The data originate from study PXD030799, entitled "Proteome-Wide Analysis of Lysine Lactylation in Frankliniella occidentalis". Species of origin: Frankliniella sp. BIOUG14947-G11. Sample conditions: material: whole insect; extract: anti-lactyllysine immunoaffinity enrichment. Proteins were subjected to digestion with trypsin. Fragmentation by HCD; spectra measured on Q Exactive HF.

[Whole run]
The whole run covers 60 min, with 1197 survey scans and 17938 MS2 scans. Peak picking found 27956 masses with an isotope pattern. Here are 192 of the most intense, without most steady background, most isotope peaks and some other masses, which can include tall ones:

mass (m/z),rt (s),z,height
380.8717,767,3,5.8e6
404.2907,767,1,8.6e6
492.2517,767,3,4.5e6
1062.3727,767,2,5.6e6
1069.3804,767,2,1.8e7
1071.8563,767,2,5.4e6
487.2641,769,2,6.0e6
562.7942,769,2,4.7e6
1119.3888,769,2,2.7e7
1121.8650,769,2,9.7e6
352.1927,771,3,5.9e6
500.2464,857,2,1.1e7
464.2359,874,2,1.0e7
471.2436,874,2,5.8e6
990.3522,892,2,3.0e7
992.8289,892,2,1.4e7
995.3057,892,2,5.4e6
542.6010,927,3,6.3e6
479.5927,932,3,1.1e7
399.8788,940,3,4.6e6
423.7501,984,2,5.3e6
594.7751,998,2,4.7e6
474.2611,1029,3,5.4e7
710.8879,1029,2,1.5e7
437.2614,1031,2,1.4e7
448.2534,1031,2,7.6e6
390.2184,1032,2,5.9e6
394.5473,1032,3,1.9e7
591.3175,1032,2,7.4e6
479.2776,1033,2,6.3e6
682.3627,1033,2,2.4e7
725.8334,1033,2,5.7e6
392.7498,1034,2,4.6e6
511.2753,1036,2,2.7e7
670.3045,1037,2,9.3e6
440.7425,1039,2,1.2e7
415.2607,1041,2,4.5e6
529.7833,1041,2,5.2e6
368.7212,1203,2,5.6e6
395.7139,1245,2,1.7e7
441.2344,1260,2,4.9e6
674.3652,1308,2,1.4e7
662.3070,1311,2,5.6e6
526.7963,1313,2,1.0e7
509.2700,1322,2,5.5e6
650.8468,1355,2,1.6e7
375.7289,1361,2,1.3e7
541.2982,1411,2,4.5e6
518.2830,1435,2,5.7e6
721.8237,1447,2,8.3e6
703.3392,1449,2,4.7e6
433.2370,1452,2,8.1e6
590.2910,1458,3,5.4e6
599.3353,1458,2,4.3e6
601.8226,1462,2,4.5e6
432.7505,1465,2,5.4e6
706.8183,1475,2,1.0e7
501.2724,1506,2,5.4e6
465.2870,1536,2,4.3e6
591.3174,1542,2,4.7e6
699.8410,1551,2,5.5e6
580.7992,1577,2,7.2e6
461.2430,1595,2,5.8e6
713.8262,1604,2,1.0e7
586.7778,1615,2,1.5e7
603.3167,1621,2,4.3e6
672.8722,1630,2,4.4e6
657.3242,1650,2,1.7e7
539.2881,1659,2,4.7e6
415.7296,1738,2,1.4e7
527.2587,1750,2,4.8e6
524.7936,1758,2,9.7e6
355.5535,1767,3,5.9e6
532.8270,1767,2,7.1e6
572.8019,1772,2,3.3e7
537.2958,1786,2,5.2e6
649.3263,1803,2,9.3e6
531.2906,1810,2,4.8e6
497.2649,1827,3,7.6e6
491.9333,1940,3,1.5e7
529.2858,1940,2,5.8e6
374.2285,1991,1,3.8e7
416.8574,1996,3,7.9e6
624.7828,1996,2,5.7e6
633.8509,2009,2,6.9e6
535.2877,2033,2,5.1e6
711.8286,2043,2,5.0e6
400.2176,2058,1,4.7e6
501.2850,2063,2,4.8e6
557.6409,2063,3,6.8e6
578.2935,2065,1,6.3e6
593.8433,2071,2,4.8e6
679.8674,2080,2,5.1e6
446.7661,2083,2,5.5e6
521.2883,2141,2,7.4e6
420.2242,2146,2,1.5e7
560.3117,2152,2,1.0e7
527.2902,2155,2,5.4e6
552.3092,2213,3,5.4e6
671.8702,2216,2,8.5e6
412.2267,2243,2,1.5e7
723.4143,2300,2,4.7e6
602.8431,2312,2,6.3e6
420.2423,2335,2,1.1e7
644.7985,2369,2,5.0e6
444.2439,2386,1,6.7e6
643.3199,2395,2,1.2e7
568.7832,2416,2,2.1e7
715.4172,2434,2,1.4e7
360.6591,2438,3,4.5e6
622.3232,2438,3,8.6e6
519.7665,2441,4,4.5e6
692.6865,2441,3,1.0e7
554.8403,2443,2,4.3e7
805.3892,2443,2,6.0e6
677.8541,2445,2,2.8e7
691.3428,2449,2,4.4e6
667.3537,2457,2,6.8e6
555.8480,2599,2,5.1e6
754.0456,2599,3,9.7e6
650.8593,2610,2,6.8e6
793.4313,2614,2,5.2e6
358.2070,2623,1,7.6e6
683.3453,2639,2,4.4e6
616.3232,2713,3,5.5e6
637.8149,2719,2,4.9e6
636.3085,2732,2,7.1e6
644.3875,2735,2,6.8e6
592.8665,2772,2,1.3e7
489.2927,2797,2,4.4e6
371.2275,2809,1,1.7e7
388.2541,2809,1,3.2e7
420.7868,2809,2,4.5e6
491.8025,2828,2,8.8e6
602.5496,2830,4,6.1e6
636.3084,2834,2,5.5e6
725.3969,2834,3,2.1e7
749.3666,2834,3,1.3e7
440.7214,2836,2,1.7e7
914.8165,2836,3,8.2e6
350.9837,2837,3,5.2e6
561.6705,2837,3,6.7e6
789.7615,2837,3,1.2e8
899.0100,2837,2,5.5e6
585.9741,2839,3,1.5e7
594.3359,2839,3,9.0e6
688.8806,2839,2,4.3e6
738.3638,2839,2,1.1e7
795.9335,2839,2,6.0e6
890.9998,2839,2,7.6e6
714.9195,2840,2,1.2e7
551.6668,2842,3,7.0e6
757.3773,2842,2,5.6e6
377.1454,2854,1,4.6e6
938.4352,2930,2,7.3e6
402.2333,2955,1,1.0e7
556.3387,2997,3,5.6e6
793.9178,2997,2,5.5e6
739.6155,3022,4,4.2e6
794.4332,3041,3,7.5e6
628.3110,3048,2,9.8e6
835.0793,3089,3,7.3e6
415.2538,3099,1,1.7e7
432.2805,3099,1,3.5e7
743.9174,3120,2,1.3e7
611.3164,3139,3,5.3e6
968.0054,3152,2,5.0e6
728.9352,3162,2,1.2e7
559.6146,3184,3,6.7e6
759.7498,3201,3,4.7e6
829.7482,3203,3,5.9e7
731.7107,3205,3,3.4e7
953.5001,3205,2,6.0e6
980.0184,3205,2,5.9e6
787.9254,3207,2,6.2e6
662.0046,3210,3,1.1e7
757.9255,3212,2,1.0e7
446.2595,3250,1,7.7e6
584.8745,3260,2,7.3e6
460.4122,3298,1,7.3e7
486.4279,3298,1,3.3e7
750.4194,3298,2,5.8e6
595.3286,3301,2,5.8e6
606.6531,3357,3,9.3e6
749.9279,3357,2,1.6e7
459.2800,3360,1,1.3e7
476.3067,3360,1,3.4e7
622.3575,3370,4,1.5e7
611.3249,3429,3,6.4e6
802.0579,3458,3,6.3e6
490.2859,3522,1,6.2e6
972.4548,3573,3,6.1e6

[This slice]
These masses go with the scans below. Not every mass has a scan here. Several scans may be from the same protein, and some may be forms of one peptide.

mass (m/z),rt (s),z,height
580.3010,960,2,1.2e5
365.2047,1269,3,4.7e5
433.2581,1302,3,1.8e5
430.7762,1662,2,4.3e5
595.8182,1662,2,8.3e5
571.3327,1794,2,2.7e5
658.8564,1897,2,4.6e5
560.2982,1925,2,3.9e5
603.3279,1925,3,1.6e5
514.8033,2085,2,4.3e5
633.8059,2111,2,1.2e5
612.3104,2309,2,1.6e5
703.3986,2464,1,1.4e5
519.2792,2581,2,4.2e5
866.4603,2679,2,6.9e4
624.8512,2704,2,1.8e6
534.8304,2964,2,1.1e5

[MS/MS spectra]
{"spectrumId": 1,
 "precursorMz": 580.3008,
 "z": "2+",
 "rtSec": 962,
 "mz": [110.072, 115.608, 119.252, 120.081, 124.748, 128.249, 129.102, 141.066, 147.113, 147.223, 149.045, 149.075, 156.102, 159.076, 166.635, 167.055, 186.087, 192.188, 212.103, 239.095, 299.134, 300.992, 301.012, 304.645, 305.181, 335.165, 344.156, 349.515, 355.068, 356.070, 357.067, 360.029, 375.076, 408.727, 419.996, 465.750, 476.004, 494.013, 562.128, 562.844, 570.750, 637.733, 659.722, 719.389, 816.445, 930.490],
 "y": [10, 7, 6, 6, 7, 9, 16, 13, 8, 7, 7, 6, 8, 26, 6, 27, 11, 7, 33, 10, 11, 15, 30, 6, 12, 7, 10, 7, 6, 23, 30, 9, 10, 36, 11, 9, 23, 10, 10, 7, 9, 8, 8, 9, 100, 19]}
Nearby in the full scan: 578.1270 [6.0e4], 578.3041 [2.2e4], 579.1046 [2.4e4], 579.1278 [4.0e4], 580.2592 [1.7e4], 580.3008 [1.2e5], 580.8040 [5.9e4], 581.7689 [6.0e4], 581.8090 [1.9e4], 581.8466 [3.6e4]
Peak assignments:
816.445 → y7+
408.727 → y7++
212.103 → b3-H2O+
159.076 → b2+
930.490 → y8+
129.102 → y1-H2O+
141.066 → b2-H2O+
305.181 → y3+
186.087 → AN internal
344.156 → b4+
465.750 → y8++
719.389 → y6+
147.113 → y1+
Suggested sequence: ASANPDK(+72.02)VSAK (90%)
Source protein: Apolipophorins (LOC113210405, A0A9C6UD72, Frankliniella occidentalis)

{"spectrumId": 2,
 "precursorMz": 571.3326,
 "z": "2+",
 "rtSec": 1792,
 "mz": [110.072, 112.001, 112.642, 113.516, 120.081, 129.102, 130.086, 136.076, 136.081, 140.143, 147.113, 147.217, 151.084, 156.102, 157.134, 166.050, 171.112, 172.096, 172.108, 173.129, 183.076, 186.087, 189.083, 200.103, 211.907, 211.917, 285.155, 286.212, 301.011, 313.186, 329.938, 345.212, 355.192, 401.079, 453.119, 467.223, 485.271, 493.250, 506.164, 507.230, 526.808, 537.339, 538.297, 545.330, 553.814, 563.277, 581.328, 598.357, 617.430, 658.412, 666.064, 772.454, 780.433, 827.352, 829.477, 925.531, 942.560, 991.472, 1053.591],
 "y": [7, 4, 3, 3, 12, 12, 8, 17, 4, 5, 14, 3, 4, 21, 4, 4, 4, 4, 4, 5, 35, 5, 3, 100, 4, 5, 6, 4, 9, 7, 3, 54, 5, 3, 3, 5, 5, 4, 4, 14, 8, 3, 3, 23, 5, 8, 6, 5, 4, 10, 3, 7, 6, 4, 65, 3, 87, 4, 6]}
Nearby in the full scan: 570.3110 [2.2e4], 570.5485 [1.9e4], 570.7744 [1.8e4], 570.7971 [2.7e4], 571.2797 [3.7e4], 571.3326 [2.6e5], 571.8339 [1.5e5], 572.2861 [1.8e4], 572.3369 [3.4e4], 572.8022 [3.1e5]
Peak assignments:
200.103 → b2+
942.560 → y8+
829.477 → y7+
345.212 → y3+
183.076 → b2-NH3+
545.330 → y4+
147.113 → y1+
129.102 → y1-H2O+
658.412 → y5+
130.086 → y1-NH3+
526.808 → y9-H2O++
313.186 → b3+
772.454 → y6+
285.155 → LGN internal
1053.591 → y9-NH3+
485.271 → GNIK(+72.02) internal
467.223 → b5-NH3+
172.108 → a2+
171.112 → LG internal
925.531 → y8-NH3+
Suggested sequence: AQLGNIK(+72.02)PTK (90%)
Source protein: Apolipophorins (LOC113210405, A0A9C6UD72, Frankliniella occidentalis)

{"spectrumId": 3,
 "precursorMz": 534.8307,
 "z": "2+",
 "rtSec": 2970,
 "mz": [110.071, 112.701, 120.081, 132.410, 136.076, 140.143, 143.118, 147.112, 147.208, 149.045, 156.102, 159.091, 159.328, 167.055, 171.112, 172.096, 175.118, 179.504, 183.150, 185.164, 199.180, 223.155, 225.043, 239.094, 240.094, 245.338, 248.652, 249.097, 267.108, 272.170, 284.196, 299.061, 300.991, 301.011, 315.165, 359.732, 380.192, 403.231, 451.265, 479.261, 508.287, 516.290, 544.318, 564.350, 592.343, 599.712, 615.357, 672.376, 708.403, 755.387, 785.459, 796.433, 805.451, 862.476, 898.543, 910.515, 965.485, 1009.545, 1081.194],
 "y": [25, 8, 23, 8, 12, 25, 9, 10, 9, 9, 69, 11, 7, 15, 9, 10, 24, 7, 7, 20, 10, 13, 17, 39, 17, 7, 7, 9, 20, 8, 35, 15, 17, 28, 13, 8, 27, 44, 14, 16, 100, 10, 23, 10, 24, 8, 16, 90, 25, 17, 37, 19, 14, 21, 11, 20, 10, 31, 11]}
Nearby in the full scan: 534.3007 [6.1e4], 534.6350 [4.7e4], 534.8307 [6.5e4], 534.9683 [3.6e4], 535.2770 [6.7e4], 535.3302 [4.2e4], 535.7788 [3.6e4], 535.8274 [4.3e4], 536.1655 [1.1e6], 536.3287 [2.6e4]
Peak assignments:
672.376 → y8+
785.459 → y9+
284.196 → b3+
175.118 → y1+
544.318 → y6+
615.357 → y7+
898.543 → y10+
564.350 → b7-H2O+
171.112 → b2+
143.118 → a2+
Suggested sequence: GLILGAGALAGR (99%)
Source protein: Apolipophorins (LOC113210405, A0A9C6UD72, Frankliniella occidentalis)

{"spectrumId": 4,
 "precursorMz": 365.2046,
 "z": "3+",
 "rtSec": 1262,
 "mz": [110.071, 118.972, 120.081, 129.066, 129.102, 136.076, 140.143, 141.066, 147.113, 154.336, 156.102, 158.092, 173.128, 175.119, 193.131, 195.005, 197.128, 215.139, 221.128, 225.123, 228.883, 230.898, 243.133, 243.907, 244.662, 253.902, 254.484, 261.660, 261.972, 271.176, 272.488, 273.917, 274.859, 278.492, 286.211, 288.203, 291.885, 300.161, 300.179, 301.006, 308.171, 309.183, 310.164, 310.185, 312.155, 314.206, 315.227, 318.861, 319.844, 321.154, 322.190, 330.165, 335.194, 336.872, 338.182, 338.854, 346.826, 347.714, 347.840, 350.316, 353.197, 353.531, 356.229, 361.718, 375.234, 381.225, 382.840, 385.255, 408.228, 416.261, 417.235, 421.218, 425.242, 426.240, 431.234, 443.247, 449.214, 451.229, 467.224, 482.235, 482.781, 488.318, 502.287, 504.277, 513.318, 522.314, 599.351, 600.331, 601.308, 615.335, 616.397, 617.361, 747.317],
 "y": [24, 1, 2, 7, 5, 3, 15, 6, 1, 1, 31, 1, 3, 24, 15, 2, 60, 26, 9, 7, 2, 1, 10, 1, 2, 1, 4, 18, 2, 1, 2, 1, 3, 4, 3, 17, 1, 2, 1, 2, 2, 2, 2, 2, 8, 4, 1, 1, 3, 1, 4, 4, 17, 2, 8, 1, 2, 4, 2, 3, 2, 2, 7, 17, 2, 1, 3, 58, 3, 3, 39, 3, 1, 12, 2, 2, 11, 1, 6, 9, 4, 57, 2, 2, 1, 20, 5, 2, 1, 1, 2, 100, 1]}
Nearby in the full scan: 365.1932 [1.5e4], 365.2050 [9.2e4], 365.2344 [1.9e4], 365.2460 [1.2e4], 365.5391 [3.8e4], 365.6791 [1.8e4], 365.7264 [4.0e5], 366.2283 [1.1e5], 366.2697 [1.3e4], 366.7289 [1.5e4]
Peak assignments:
385.255 → y3+
417.235 → y6-H2O++
215.139 → a2+
110.071 → Imm-H
175.119 → y1+
522.314 → y4+
261.660 → y4++
361.718 → y5++
288.203 → y2+
193.131 → y3++
426.240 → y6++
449.214 → EK(+72.02)H-H2O internal
243.133 → b2+
225.123 → b2-H2O+
467.224 → EK(+72.02)H internal
322.190 → y7+++
482.781 → y7++
443.247 → LEK(+72.02) internal
158.092 → y1-NH3+
425.242 → LEK(+72.02)-H2O internal
271.176 → y2-NH3+
Suggested sequence: ELEK(+72.02)HPLR (75%)
Source protein: Apolipophorins (LOC113210405, A0A9C6UD72, Frankliniella occidentalis), if the peptide is right

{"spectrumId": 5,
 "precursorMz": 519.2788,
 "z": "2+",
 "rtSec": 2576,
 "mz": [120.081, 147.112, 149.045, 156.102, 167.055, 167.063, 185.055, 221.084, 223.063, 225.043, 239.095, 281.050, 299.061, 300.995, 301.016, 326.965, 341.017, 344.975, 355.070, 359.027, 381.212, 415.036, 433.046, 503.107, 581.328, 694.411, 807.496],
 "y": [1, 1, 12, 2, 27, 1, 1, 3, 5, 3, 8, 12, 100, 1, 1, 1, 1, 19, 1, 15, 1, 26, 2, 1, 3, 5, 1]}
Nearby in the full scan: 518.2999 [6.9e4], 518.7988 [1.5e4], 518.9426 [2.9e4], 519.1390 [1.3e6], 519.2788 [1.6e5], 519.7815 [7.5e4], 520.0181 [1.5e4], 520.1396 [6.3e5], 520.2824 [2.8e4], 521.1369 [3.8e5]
Peak assignments:
694.411 → y5+
581.328 → y4+
807.496 → y6+
381.212 → y3+
147.112 → y1+
Suggested sequence: DDILK(+72.02)AYK (40%)
Source protein: Apolipophorins (LOC113210405, A0A9C6UD72, Frankliniella occidentalis), if the peptide is right

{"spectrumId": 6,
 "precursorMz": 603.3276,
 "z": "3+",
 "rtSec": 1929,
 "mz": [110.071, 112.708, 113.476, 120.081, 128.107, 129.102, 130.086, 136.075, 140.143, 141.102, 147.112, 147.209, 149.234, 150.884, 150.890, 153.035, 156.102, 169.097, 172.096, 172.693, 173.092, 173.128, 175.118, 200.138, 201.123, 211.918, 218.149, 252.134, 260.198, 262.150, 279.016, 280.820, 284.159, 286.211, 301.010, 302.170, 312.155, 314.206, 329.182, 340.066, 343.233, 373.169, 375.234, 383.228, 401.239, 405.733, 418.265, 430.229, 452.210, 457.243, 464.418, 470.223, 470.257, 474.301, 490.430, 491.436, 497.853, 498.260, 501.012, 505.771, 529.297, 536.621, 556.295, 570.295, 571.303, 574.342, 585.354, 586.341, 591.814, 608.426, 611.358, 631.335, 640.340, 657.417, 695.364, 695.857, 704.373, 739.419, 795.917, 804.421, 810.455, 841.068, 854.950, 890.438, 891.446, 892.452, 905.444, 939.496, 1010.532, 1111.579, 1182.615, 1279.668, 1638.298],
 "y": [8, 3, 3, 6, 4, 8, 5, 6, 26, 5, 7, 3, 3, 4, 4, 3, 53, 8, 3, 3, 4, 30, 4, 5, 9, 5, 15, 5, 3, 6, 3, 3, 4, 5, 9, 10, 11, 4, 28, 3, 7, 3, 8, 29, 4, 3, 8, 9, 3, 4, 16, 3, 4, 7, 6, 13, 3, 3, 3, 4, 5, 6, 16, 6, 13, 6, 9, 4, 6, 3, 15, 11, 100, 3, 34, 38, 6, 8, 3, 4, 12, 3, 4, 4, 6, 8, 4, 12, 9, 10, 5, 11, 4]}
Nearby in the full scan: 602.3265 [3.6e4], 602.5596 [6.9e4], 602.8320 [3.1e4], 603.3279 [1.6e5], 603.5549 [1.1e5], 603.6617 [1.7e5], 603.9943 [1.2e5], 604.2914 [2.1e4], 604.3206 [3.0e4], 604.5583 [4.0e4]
Peak assignments:
640.340 → y12++
695.857 → y13-NH3++
695.364 → y13-H2O++
173.128 → a2+
383.228 → b3-H2O+
329.182 → K(+72.02)Q internal
556.295 → y10++
611.358 → y5+
810.455 → y7+
939.496 → y8+
1279.668 → y12+
631.335 → y12-H2O++
1111.579 → y10+
302.170 → TK(+72.02) internal
1010.532 → y9+
430.229 → TK(+72.02)Q internal
201.123 → b2+
739.419 → y6+
110.071 → Imm-H
375.234 → y3+
169.097 → PA internal
474.301 → y4+
591.814 → y11++
262.150 → y2+
536.621 → y14+++
704.373 → y13++
141.102 → PA-CO internal
1182.615 → y11+
529.297 → b4+
175.118 → y1+
401.239 → b3+
854.950 → y15++
505.771 → y9++
804.421 → y14++
173.092 → AT internal
284.159 → TK(+72.02)-H2O internal
470.257 → y8++
795.917 → y14-NH3++
405.733 → y7++
373.169 → ATAE internal
470.223 → PATAE internal
Suggested sequence: VTK(+72.02)QPATAEAQHVLSR (90%)
Source protein: 5-phosphohydroxy-L-lysine phospho-lyase isoform X1 (LOC113211699, A0A6J1T2T2, Frankliniella occidentalis)

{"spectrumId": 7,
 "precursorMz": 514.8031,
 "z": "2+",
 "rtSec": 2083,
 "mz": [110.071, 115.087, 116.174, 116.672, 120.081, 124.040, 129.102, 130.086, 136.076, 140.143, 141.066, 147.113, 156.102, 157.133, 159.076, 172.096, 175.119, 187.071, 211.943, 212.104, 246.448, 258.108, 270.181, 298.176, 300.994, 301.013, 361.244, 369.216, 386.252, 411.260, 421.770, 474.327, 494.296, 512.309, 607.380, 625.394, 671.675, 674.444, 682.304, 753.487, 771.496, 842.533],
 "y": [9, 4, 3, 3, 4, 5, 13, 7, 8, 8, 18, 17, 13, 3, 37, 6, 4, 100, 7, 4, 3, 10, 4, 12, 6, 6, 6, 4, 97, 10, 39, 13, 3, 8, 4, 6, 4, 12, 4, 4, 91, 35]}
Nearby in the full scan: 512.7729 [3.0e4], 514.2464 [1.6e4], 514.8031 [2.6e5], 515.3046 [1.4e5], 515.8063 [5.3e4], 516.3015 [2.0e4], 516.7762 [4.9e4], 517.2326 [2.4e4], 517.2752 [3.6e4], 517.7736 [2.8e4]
Peak assignments:
187.071 → b2+
386.252 → y6++
771.496 → y6+
421.770 → y7++
159.076 → a2+
842.533 → y7+
147.113 → y1+
474.327 → y4+
129.102 → y1-H2O+
298.176 → PK(+72.02) internal
674.444 → y5+
411.260 → PK(+72.02)L internal
258.108 → b3+
512.309 → PK(+72.02)LT internal
130.086 → y1-NH3+
361.244 → y3+
625.394 → PK(+72.02)LTL internal
753.487 → y6-H2O+
369.216 → APK(+72.02) internal
270.181 → PK(+72.02)-CO internal
Suggested sequence: GEAPK(+72.02)LTLK (90%)
Source protein: Apolipophorins (LOC113210405, A0A9C6UD72, Frankliniella occidentalis)

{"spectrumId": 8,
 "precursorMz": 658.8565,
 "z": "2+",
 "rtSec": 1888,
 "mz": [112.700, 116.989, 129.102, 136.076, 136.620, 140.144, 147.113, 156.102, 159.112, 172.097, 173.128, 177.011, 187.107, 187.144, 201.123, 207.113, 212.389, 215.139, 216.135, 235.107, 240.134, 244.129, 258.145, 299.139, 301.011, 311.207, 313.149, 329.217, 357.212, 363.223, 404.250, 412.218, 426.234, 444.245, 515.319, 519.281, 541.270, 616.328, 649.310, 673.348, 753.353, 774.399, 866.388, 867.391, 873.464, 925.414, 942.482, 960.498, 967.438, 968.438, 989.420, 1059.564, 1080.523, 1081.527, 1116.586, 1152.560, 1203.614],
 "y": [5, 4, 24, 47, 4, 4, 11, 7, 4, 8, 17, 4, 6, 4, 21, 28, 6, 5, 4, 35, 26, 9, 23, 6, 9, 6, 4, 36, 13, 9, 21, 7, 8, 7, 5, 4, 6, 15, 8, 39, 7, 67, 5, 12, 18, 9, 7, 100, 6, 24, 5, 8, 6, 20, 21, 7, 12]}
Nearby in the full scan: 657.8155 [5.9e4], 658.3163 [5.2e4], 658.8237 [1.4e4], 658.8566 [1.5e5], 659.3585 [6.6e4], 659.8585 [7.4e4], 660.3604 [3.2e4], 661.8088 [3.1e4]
Peak assignments:
960.498 → y9+
774.399 → y7+
673.348 → y6+
329.217 → y2-H2O+
240.134 → b3-H2O+
129.102 → y1-H2O+
258.145 → b3+
404.250 → y3+
1116.586 → y11+
201.123 → b2+
873.464 → y8+
173.128 → a2+
616.328 → y5+
357.212 → b4+
1203.614 → y12+
147.113 → y1+
244.129 → SGV internal
1059.564 → y10+
426.234 → b5-H2O+
942.482 → y9-H2O+
444.245 → b5+
187.107 → VS internal
519.281 → y4+
159.112 → VS-CO internal
Suggested sequence: LSGVSVTGPDGK(+72.02)K (90%)
Source protein: Apolipophorins (LOC113210405, A0A9C6UD72, Frankliniella occidentalis)

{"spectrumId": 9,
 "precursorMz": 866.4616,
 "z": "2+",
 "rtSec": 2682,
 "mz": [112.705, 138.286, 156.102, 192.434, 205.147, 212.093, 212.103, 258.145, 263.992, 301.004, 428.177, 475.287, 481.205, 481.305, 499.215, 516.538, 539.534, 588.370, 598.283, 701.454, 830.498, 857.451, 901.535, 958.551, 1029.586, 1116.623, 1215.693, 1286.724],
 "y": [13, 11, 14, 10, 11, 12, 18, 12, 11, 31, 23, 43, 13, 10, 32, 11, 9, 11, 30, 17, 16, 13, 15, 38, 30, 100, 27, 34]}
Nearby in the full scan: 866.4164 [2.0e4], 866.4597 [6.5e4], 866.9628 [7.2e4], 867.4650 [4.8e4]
Peak assignments:
1116.623 → y10+
475.287 → y3+
958.551 → y8+
1286.724 → y12+
499.215 → b6-H2O+
1029.586 → y9+
598.283 → b7-H2O+
1215.693 → y11+
428.177 → b5-H2O+
701.454 → y5+
830.498 → y6+
901.535 → y7+
857.451 → precursor-H2O++
258.145 → y2-NH3+
588.370 → y4+
Suggested sequence: TGTGEAVSAGAELIK(+72.02)QK (90%)
Source protein: Apolipophorins (LOC113210405, A0A9C6UD72, Frankliniella occidentalis)

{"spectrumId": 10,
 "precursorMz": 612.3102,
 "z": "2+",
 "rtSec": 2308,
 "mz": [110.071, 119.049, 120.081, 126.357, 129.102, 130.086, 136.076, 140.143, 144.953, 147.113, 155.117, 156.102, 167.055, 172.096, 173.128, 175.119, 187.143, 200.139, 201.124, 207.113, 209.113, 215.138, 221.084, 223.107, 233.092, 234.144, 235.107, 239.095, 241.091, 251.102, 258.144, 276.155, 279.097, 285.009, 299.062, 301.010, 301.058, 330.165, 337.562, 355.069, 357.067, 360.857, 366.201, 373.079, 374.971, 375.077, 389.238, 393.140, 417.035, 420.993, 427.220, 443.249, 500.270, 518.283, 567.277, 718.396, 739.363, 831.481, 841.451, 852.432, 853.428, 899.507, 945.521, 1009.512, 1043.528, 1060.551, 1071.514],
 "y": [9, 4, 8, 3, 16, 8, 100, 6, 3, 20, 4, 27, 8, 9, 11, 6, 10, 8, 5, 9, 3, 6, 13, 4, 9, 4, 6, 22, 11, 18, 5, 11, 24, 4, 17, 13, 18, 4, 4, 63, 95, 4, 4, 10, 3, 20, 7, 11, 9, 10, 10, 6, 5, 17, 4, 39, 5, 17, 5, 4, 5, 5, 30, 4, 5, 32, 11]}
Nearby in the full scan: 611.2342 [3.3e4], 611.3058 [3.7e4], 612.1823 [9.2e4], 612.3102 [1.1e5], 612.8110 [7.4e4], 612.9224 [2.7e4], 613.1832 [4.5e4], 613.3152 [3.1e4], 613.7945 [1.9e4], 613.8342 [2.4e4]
Peak assignments:
136.076 → Imm-Y
718.396 → y5+
1060.551 → y8+
945.521 → y7+
279.097 → b2+
147.113 → y1+
251.102 → a2+
831.481 → y6+
518.283 → y4+
129.102 → y1-H2O+
276.155 → y2+
393.140 → b3+
130.086 → y1-NH3+
389.238 → y3+
443.249 → LK(+72.02)E internal
1043.528 → y8-NH3+
500.270 → y4-H2O+
258.144 → y2-H2O+
Suggested sequence: YDNLK(+72.02)ELEK (90%)
Source protein: Apolipophorins (LOC113210405, A0A9C6UD72, Frankliniella occidentalis)

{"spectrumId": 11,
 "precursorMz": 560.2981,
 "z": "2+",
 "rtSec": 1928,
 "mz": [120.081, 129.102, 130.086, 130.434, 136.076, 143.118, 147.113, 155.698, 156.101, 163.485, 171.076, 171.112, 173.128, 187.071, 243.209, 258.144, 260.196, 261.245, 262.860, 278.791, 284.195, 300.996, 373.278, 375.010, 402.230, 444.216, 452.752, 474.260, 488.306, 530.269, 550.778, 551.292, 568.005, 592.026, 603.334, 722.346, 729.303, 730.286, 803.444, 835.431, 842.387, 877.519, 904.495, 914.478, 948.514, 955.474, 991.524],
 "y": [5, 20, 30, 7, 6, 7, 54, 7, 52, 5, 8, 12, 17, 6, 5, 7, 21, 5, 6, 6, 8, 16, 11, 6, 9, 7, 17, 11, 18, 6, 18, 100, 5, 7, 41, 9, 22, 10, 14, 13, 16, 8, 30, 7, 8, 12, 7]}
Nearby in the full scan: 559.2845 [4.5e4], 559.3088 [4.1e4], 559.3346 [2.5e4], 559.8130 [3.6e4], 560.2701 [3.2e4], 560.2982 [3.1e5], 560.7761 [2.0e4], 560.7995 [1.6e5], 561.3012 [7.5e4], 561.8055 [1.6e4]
Peak assignments:
551.292 → precursor-H2O++
147.113 → y1+
603.334 → y5+
904.495 → y7+
130.086 → y1-NH3+
729.303 → b6-H2O+
260.196 → y2+
129.102 → y1-H2O+
488.306 → y4+
452.752 → y7++
842.387 → b7-H2O+
803.444 → y6+
955.474 → b8-H2O+
373.278 → y3+
730.286 → b6-NH3+
402.230 → y6++
991.524 → y8+
Suggested sequence: QSTK(+72.02)DDILK (90%)
Source protein: Apolipophorins (LOC113210405, A0A9C6UD72, Frankliniella occidentalis)

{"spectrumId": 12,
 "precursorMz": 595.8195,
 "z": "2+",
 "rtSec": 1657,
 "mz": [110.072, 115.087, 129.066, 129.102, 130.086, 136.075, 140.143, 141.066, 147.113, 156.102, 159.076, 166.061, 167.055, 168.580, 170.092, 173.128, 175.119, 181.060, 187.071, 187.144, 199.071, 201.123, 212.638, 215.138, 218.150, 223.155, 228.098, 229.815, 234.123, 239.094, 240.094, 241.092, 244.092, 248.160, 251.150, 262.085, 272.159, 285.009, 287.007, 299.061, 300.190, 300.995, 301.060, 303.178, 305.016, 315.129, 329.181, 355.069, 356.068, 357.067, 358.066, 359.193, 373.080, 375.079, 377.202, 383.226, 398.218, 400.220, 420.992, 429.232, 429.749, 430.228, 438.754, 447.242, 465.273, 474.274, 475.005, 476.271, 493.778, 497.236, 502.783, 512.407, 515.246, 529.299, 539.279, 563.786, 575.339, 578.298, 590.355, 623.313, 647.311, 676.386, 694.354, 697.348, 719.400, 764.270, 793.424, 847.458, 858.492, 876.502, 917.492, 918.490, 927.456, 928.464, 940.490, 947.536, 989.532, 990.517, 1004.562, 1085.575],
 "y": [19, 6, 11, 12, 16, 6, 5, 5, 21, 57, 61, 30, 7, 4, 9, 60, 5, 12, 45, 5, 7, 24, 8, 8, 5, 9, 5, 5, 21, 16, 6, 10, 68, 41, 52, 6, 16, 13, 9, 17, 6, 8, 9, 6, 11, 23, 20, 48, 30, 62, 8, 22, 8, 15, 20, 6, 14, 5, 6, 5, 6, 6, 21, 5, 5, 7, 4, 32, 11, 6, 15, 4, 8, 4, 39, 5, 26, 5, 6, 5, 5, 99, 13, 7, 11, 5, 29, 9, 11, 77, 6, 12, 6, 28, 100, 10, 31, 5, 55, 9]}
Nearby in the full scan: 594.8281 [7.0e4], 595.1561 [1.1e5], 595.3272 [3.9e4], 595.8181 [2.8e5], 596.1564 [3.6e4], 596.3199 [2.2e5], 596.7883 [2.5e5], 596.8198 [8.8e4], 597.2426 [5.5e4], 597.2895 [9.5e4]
Peak assignments:
676.386 → y6+
876.502 → y7+
244.092 → b3+
159.076 → a2+
1004.562 → y9+
187.071 → b2+
248.160 → y2+
476.271 → y4+
575.339 → y5+
315.129 → b4+
359.193 → y3-H2O+
147.113 → y1+
438.754 → y7++
377.202 → y3+
329.181 → GAK(+72.02) internal
130.086 → y1-NH3+
502.783 → y9++
129.102 → y1-H2O+
493.778 → y9-H2O++
858.492 → y7-H2O+
947.536 → y8+
515.246 → b5+
474.274 → y8++
697.348 → b7-H2O+
429.749 → y7-H2O++
430.228 → GAK(+72.02)T internal
300.190 → TVV internal
497.236 → b5-H2O+
465.273 → y8-H2O++
400.220 → AGAK(+72.02) internal
429.232 → TVVE internal
529.299 → y10-H2O++
Suggested sequence: DAGAK(+72.02)TVVETK (90%)
Source protein: Apolipophorins (LOC113210405, A0A9C6UD72, Frankliniella occidentalis)

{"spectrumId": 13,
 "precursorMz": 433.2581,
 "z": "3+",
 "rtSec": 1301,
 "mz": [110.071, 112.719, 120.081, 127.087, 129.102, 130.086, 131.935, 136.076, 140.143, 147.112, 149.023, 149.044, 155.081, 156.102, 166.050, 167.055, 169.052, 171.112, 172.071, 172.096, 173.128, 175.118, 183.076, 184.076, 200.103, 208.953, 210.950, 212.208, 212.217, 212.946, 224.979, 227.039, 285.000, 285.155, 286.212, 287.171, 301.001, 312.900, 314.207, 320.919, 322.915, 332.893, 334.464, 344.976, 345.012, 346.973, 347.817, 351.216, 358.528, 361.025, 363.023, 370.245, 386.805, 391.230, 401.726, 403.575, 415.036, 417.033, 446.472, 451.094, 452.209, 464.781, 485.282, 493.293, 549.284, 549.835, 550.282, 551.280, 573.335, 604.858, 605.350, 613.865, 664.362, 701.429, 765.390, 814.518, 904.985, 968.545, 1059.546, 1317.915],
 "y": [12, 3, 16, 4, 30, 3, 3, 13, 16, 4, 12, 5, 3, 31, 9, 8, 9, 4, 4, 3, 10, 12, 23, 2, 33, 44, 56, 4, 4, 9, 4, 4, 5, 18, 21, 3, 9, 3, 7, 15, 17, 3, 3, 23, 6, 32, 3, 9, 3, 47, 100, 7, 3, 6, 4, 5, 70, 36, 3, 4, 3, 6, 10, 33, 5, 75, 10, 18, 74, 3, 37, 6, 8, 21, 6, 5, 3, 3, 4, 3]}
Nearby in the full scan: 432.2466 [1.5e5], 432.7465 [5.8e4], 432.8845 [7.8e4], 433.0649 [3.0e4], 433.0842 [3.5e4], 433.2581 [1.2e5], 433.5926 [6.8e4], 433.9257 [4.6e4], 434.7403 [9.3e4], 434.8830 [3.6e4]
Relative to scan 2, this peptide measures about 156.10 Da heavier. The peaks in common include that scan's b2+. Shifted by that mass: scan 2's y4+ to 701.429 (y5+ here), y5+ to 814.518 (y6+ here).
Peak assignments:
549.835 → y9++
573.335 → y4+
605.350 → y10-NH3++
200.103 → b2+
493.293 → y8++
183.076 → b2-NH3+
701.429 → y5+
285.155 → LGN internal
175.118 → y1+
351.216 → y5++
613.865 → y10++
464.781 → y7++
814.518 → y6+
968.545 → y8-NH3+
287.171 → y4++
604.858 → y10-H2O++
Suggested sequence: AQLGNIKPTK(+72.02)R (85%)
Source protein: Apolipophorins (LOC113210405, A0A9C6UD72, Frankliniella occidentalis)

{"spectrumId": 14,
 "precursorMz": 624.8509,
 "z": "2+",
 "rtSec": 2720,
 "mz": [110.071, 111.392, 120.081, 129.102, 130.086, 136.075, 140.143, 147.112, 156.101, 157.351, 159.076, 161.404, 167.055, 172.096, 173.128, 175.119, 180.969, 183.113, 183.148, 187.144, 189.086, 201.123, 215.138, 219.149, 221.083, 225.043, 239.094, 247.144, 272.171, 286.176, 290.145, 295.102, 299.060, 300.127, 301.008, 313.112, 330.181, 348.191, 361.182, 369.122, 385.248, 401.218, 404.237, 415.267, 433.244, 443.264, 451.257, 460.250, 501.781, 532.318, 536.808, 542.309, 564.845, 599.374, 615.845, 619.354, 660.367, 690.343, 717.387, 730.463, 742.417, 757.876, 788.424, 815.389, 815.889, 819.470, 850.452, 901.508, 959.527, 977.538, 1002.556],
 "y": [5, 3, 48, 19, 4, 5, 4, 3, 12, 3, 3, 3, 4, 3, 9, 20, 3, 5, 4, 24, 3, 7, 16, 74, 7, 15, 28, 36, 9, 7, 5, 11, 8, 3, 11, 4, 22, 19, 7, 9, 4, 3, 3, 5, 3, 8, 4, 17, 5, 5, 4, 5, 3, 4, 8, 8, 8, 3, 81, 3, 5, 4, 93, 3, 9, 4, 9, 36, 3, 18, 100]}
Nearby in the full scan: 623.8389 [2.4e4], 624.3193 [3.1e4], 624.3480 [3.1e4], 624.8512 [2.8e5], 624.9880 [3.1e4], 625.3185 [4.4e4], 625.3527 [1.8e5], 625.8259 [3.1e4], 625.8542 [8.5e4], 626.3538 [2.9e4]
Peak assignments:
1002.556 → y9+
788.424 → y7+
717.387 → y6+
219.149 → a2+
120.081 → Imm-F
247.144 → b2+
901.508 → y8+
187.144 → TL-CO internal
330.181 → b3-H2O+
175.119 → y1+
348.191 → b3+
460.250 → y4+
215.138 → TL internal
173.128 → VT-CO internal
615.845 → precursor-H2O++
443.264 → b4-H2O+
660.367 → y5+
361.182 → y3+
201.123 → VT internal
286.176 → TLA internal
501.781 → y9++
542.309 → y10-H2O++
183.113 → VT-H2O internal
290.145 → y2+
451.257 → y8++
Suggested sequence: FVTLAGK(+72.02)VADR (90%)
Source protein: Apolipophorins (LOC113210405, A0A9C6UD72, Frankliniella occidentalis)

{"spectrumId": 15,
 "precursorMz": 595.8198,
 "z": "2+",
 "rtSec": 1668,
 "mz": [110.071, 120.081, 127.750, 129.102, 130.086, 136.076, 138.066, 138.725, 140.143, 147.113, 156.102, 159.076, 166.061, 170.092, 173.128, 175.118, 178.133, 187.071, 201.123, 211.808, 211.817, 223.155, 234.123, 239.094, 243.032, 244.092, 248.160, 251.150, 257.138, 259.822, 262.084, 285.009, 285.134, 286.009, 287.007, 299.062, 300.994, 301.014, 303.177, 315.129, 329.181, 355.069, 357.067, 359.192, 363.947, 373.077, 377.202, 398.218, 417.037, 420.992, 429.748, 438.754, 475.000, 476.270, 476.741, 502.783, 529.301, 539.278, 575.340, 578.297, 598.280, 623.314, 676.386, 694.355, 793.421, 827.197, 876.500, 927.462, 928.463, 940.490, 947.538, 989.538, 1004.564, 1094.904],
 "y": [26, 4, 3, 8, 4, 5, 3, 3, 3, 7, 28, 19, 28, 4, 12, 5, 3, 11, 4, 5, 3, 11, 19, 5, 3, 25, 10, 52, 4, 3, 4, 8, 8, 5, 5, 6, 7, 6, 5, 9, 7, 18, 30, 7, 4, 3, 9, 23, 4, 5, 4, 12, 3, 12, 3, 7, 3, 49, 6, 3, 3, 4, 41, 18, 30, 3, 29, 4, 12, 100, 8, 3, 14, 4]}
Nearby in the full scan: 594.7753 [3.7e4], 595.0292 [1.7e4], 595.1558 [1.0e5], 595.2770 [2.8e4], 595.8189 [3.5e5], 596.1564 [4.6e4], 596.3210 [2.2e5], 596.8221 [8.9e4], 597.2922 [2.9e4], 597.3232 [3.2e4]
The same precursor as scan 12 and at about the same time. The peaks in common include scan 12's y4+, y5+, y6+, y7+, y7++, y8+, y9+ and y9++.
Peak assignments:
676.386 → y6+
876.500 → y7+
244.092 → b3+
159.076 → a2+
1004.564 → y9+
438.754 → y7++
476.270 → y4+
187.071 → b2+
248.160 → y2+
315.129 → b4+
377.202 → y3+
129.102 → y1-H2O+
947.538 → y8+
329.181 → GAK(+72.02) internal
147.113 → y1+
359.192 → y3-H2O+
502.783 → y9++
575.340 → y5+
130.086 → y1-NH3+
429.748 → y7-H2O++
529.301 → y10-H2O++
598.280 → b6-H2O+
Suggested sequence: DAGAK(+72.02)TVVETK (90%)
Source protein: Apolipophorins (LOC113210405, A0A9C6UD72, Frankliniella occidentalis)

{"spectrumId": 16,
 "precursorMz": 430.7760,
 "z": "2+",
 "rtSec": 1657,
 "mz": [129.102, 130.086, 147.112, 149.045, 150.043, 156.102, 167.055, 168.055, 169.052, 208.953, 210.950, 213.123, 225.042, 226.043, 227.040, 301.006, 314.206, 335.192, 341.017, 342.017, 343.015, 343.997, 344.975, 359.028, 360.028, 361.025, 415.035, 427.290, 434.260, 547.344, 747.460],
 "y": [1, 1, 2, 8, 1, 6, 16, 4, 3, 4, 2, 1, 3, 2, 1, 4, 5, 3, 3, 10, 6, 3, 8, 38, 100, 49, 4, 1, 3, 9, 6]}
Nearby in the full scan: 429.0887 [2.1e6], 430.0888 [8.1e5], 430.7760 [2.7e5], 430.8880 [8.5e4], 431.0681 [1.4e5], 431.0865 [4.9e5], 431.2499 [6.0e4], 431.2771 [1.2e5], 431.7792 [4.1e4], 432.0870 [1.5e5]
Peak assignments:
547.344 → y5+
747.460 → y6+
314.206 → b2+
335.192 → y3+
434.260 → y4+
147.112 → y1+
427.290 → b3+
130.086 → y1-NH3+
129.102 → y1-H2O+
Suggested sequence: IK(+72.02)LVSTK (40%)
Source protein: Apolipophorins (LOC113210405, A0A9C6UD72, Frankliniella occidentalis), if the peptide is right

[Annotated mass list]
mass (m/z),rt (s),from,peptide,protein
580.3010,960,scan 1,ASANPDK(+72.02)VSAK,Apolipophorins (A0A9C6UD72)
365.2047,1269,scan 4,ELEK(+72.02)HPLR (uncertain),"Apolipophorins (A0A9C6UD72), if the peptide is right"
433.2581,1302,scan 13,AQLGNIKPTK(+72.02)R,Apolipophorins (A0A9C6UD72)
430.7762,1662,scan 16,IK(+72.02)LVSTK (only a guess),"Apolipophorins (A0A9C6UD72), if the peptide is right"
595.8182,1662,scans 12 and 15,DAGAK(+72.02)TVVETK,Apolipophorins (A0A9C6UD72)
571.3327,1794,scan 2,AQLGNIK(+72.02)PTK,Apolipophorins (A0A9C6UD72)
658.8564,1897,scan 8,LSGVSVTGPDGK(+72.02)K,Apolipophorins (A0A9C6UD72)
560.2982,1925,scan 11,QSTK(+72.02)DDILK,Apolipophorins (A0A9C6UD72)
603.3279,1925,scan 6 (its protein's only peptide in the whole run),VTK(+72.02)QPATAEAQHVLSR,5-phosphohydroxy-L-lysine phospho-lyase isoform X1 (A0A6J1T2T2) (rests on one peptide)
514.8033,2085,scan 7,GEAPK(+72.02)LTLK,Apolipophorins (A0A9C6UD72)
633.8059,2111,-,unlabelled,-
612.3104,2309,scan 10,YDNLK(+72.02)ELEK,Apolipophorins (A0A9C6UD72)
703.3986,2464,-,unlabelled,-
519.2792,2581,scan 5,DDILK(+72.02)AYK (only a guess),"Apolipophorins (A0A9C6UD72), if the peptide is right"
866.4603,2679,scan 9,TGTGEAVSAGAELIK(+72.02)QK,Apolipophorins (A0A9C6UD72)
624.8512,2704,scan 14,FVTLAGK(+72.02)VADR,Apolipophorins (A0A9C6UD72)
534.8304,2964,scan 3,GLILGAGALAGR,Apolipophorins (A0A9C6UD72)

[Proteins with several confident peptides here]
- Scans 1, 2, 3, 7, 8, 9, 10, 11, 12, 13, 14 and 15: 11 peptides of Apolipophorins (LOC113210405, A0A9C6UD72, Frankliniella occidentalis). These scans cover residues 66-74, 91-112, 255-265, 336-344, 362-378, 417-428, 580-601 and 699-709 of its 3418 residues. Scans 4, 5 and 16 may belong here too.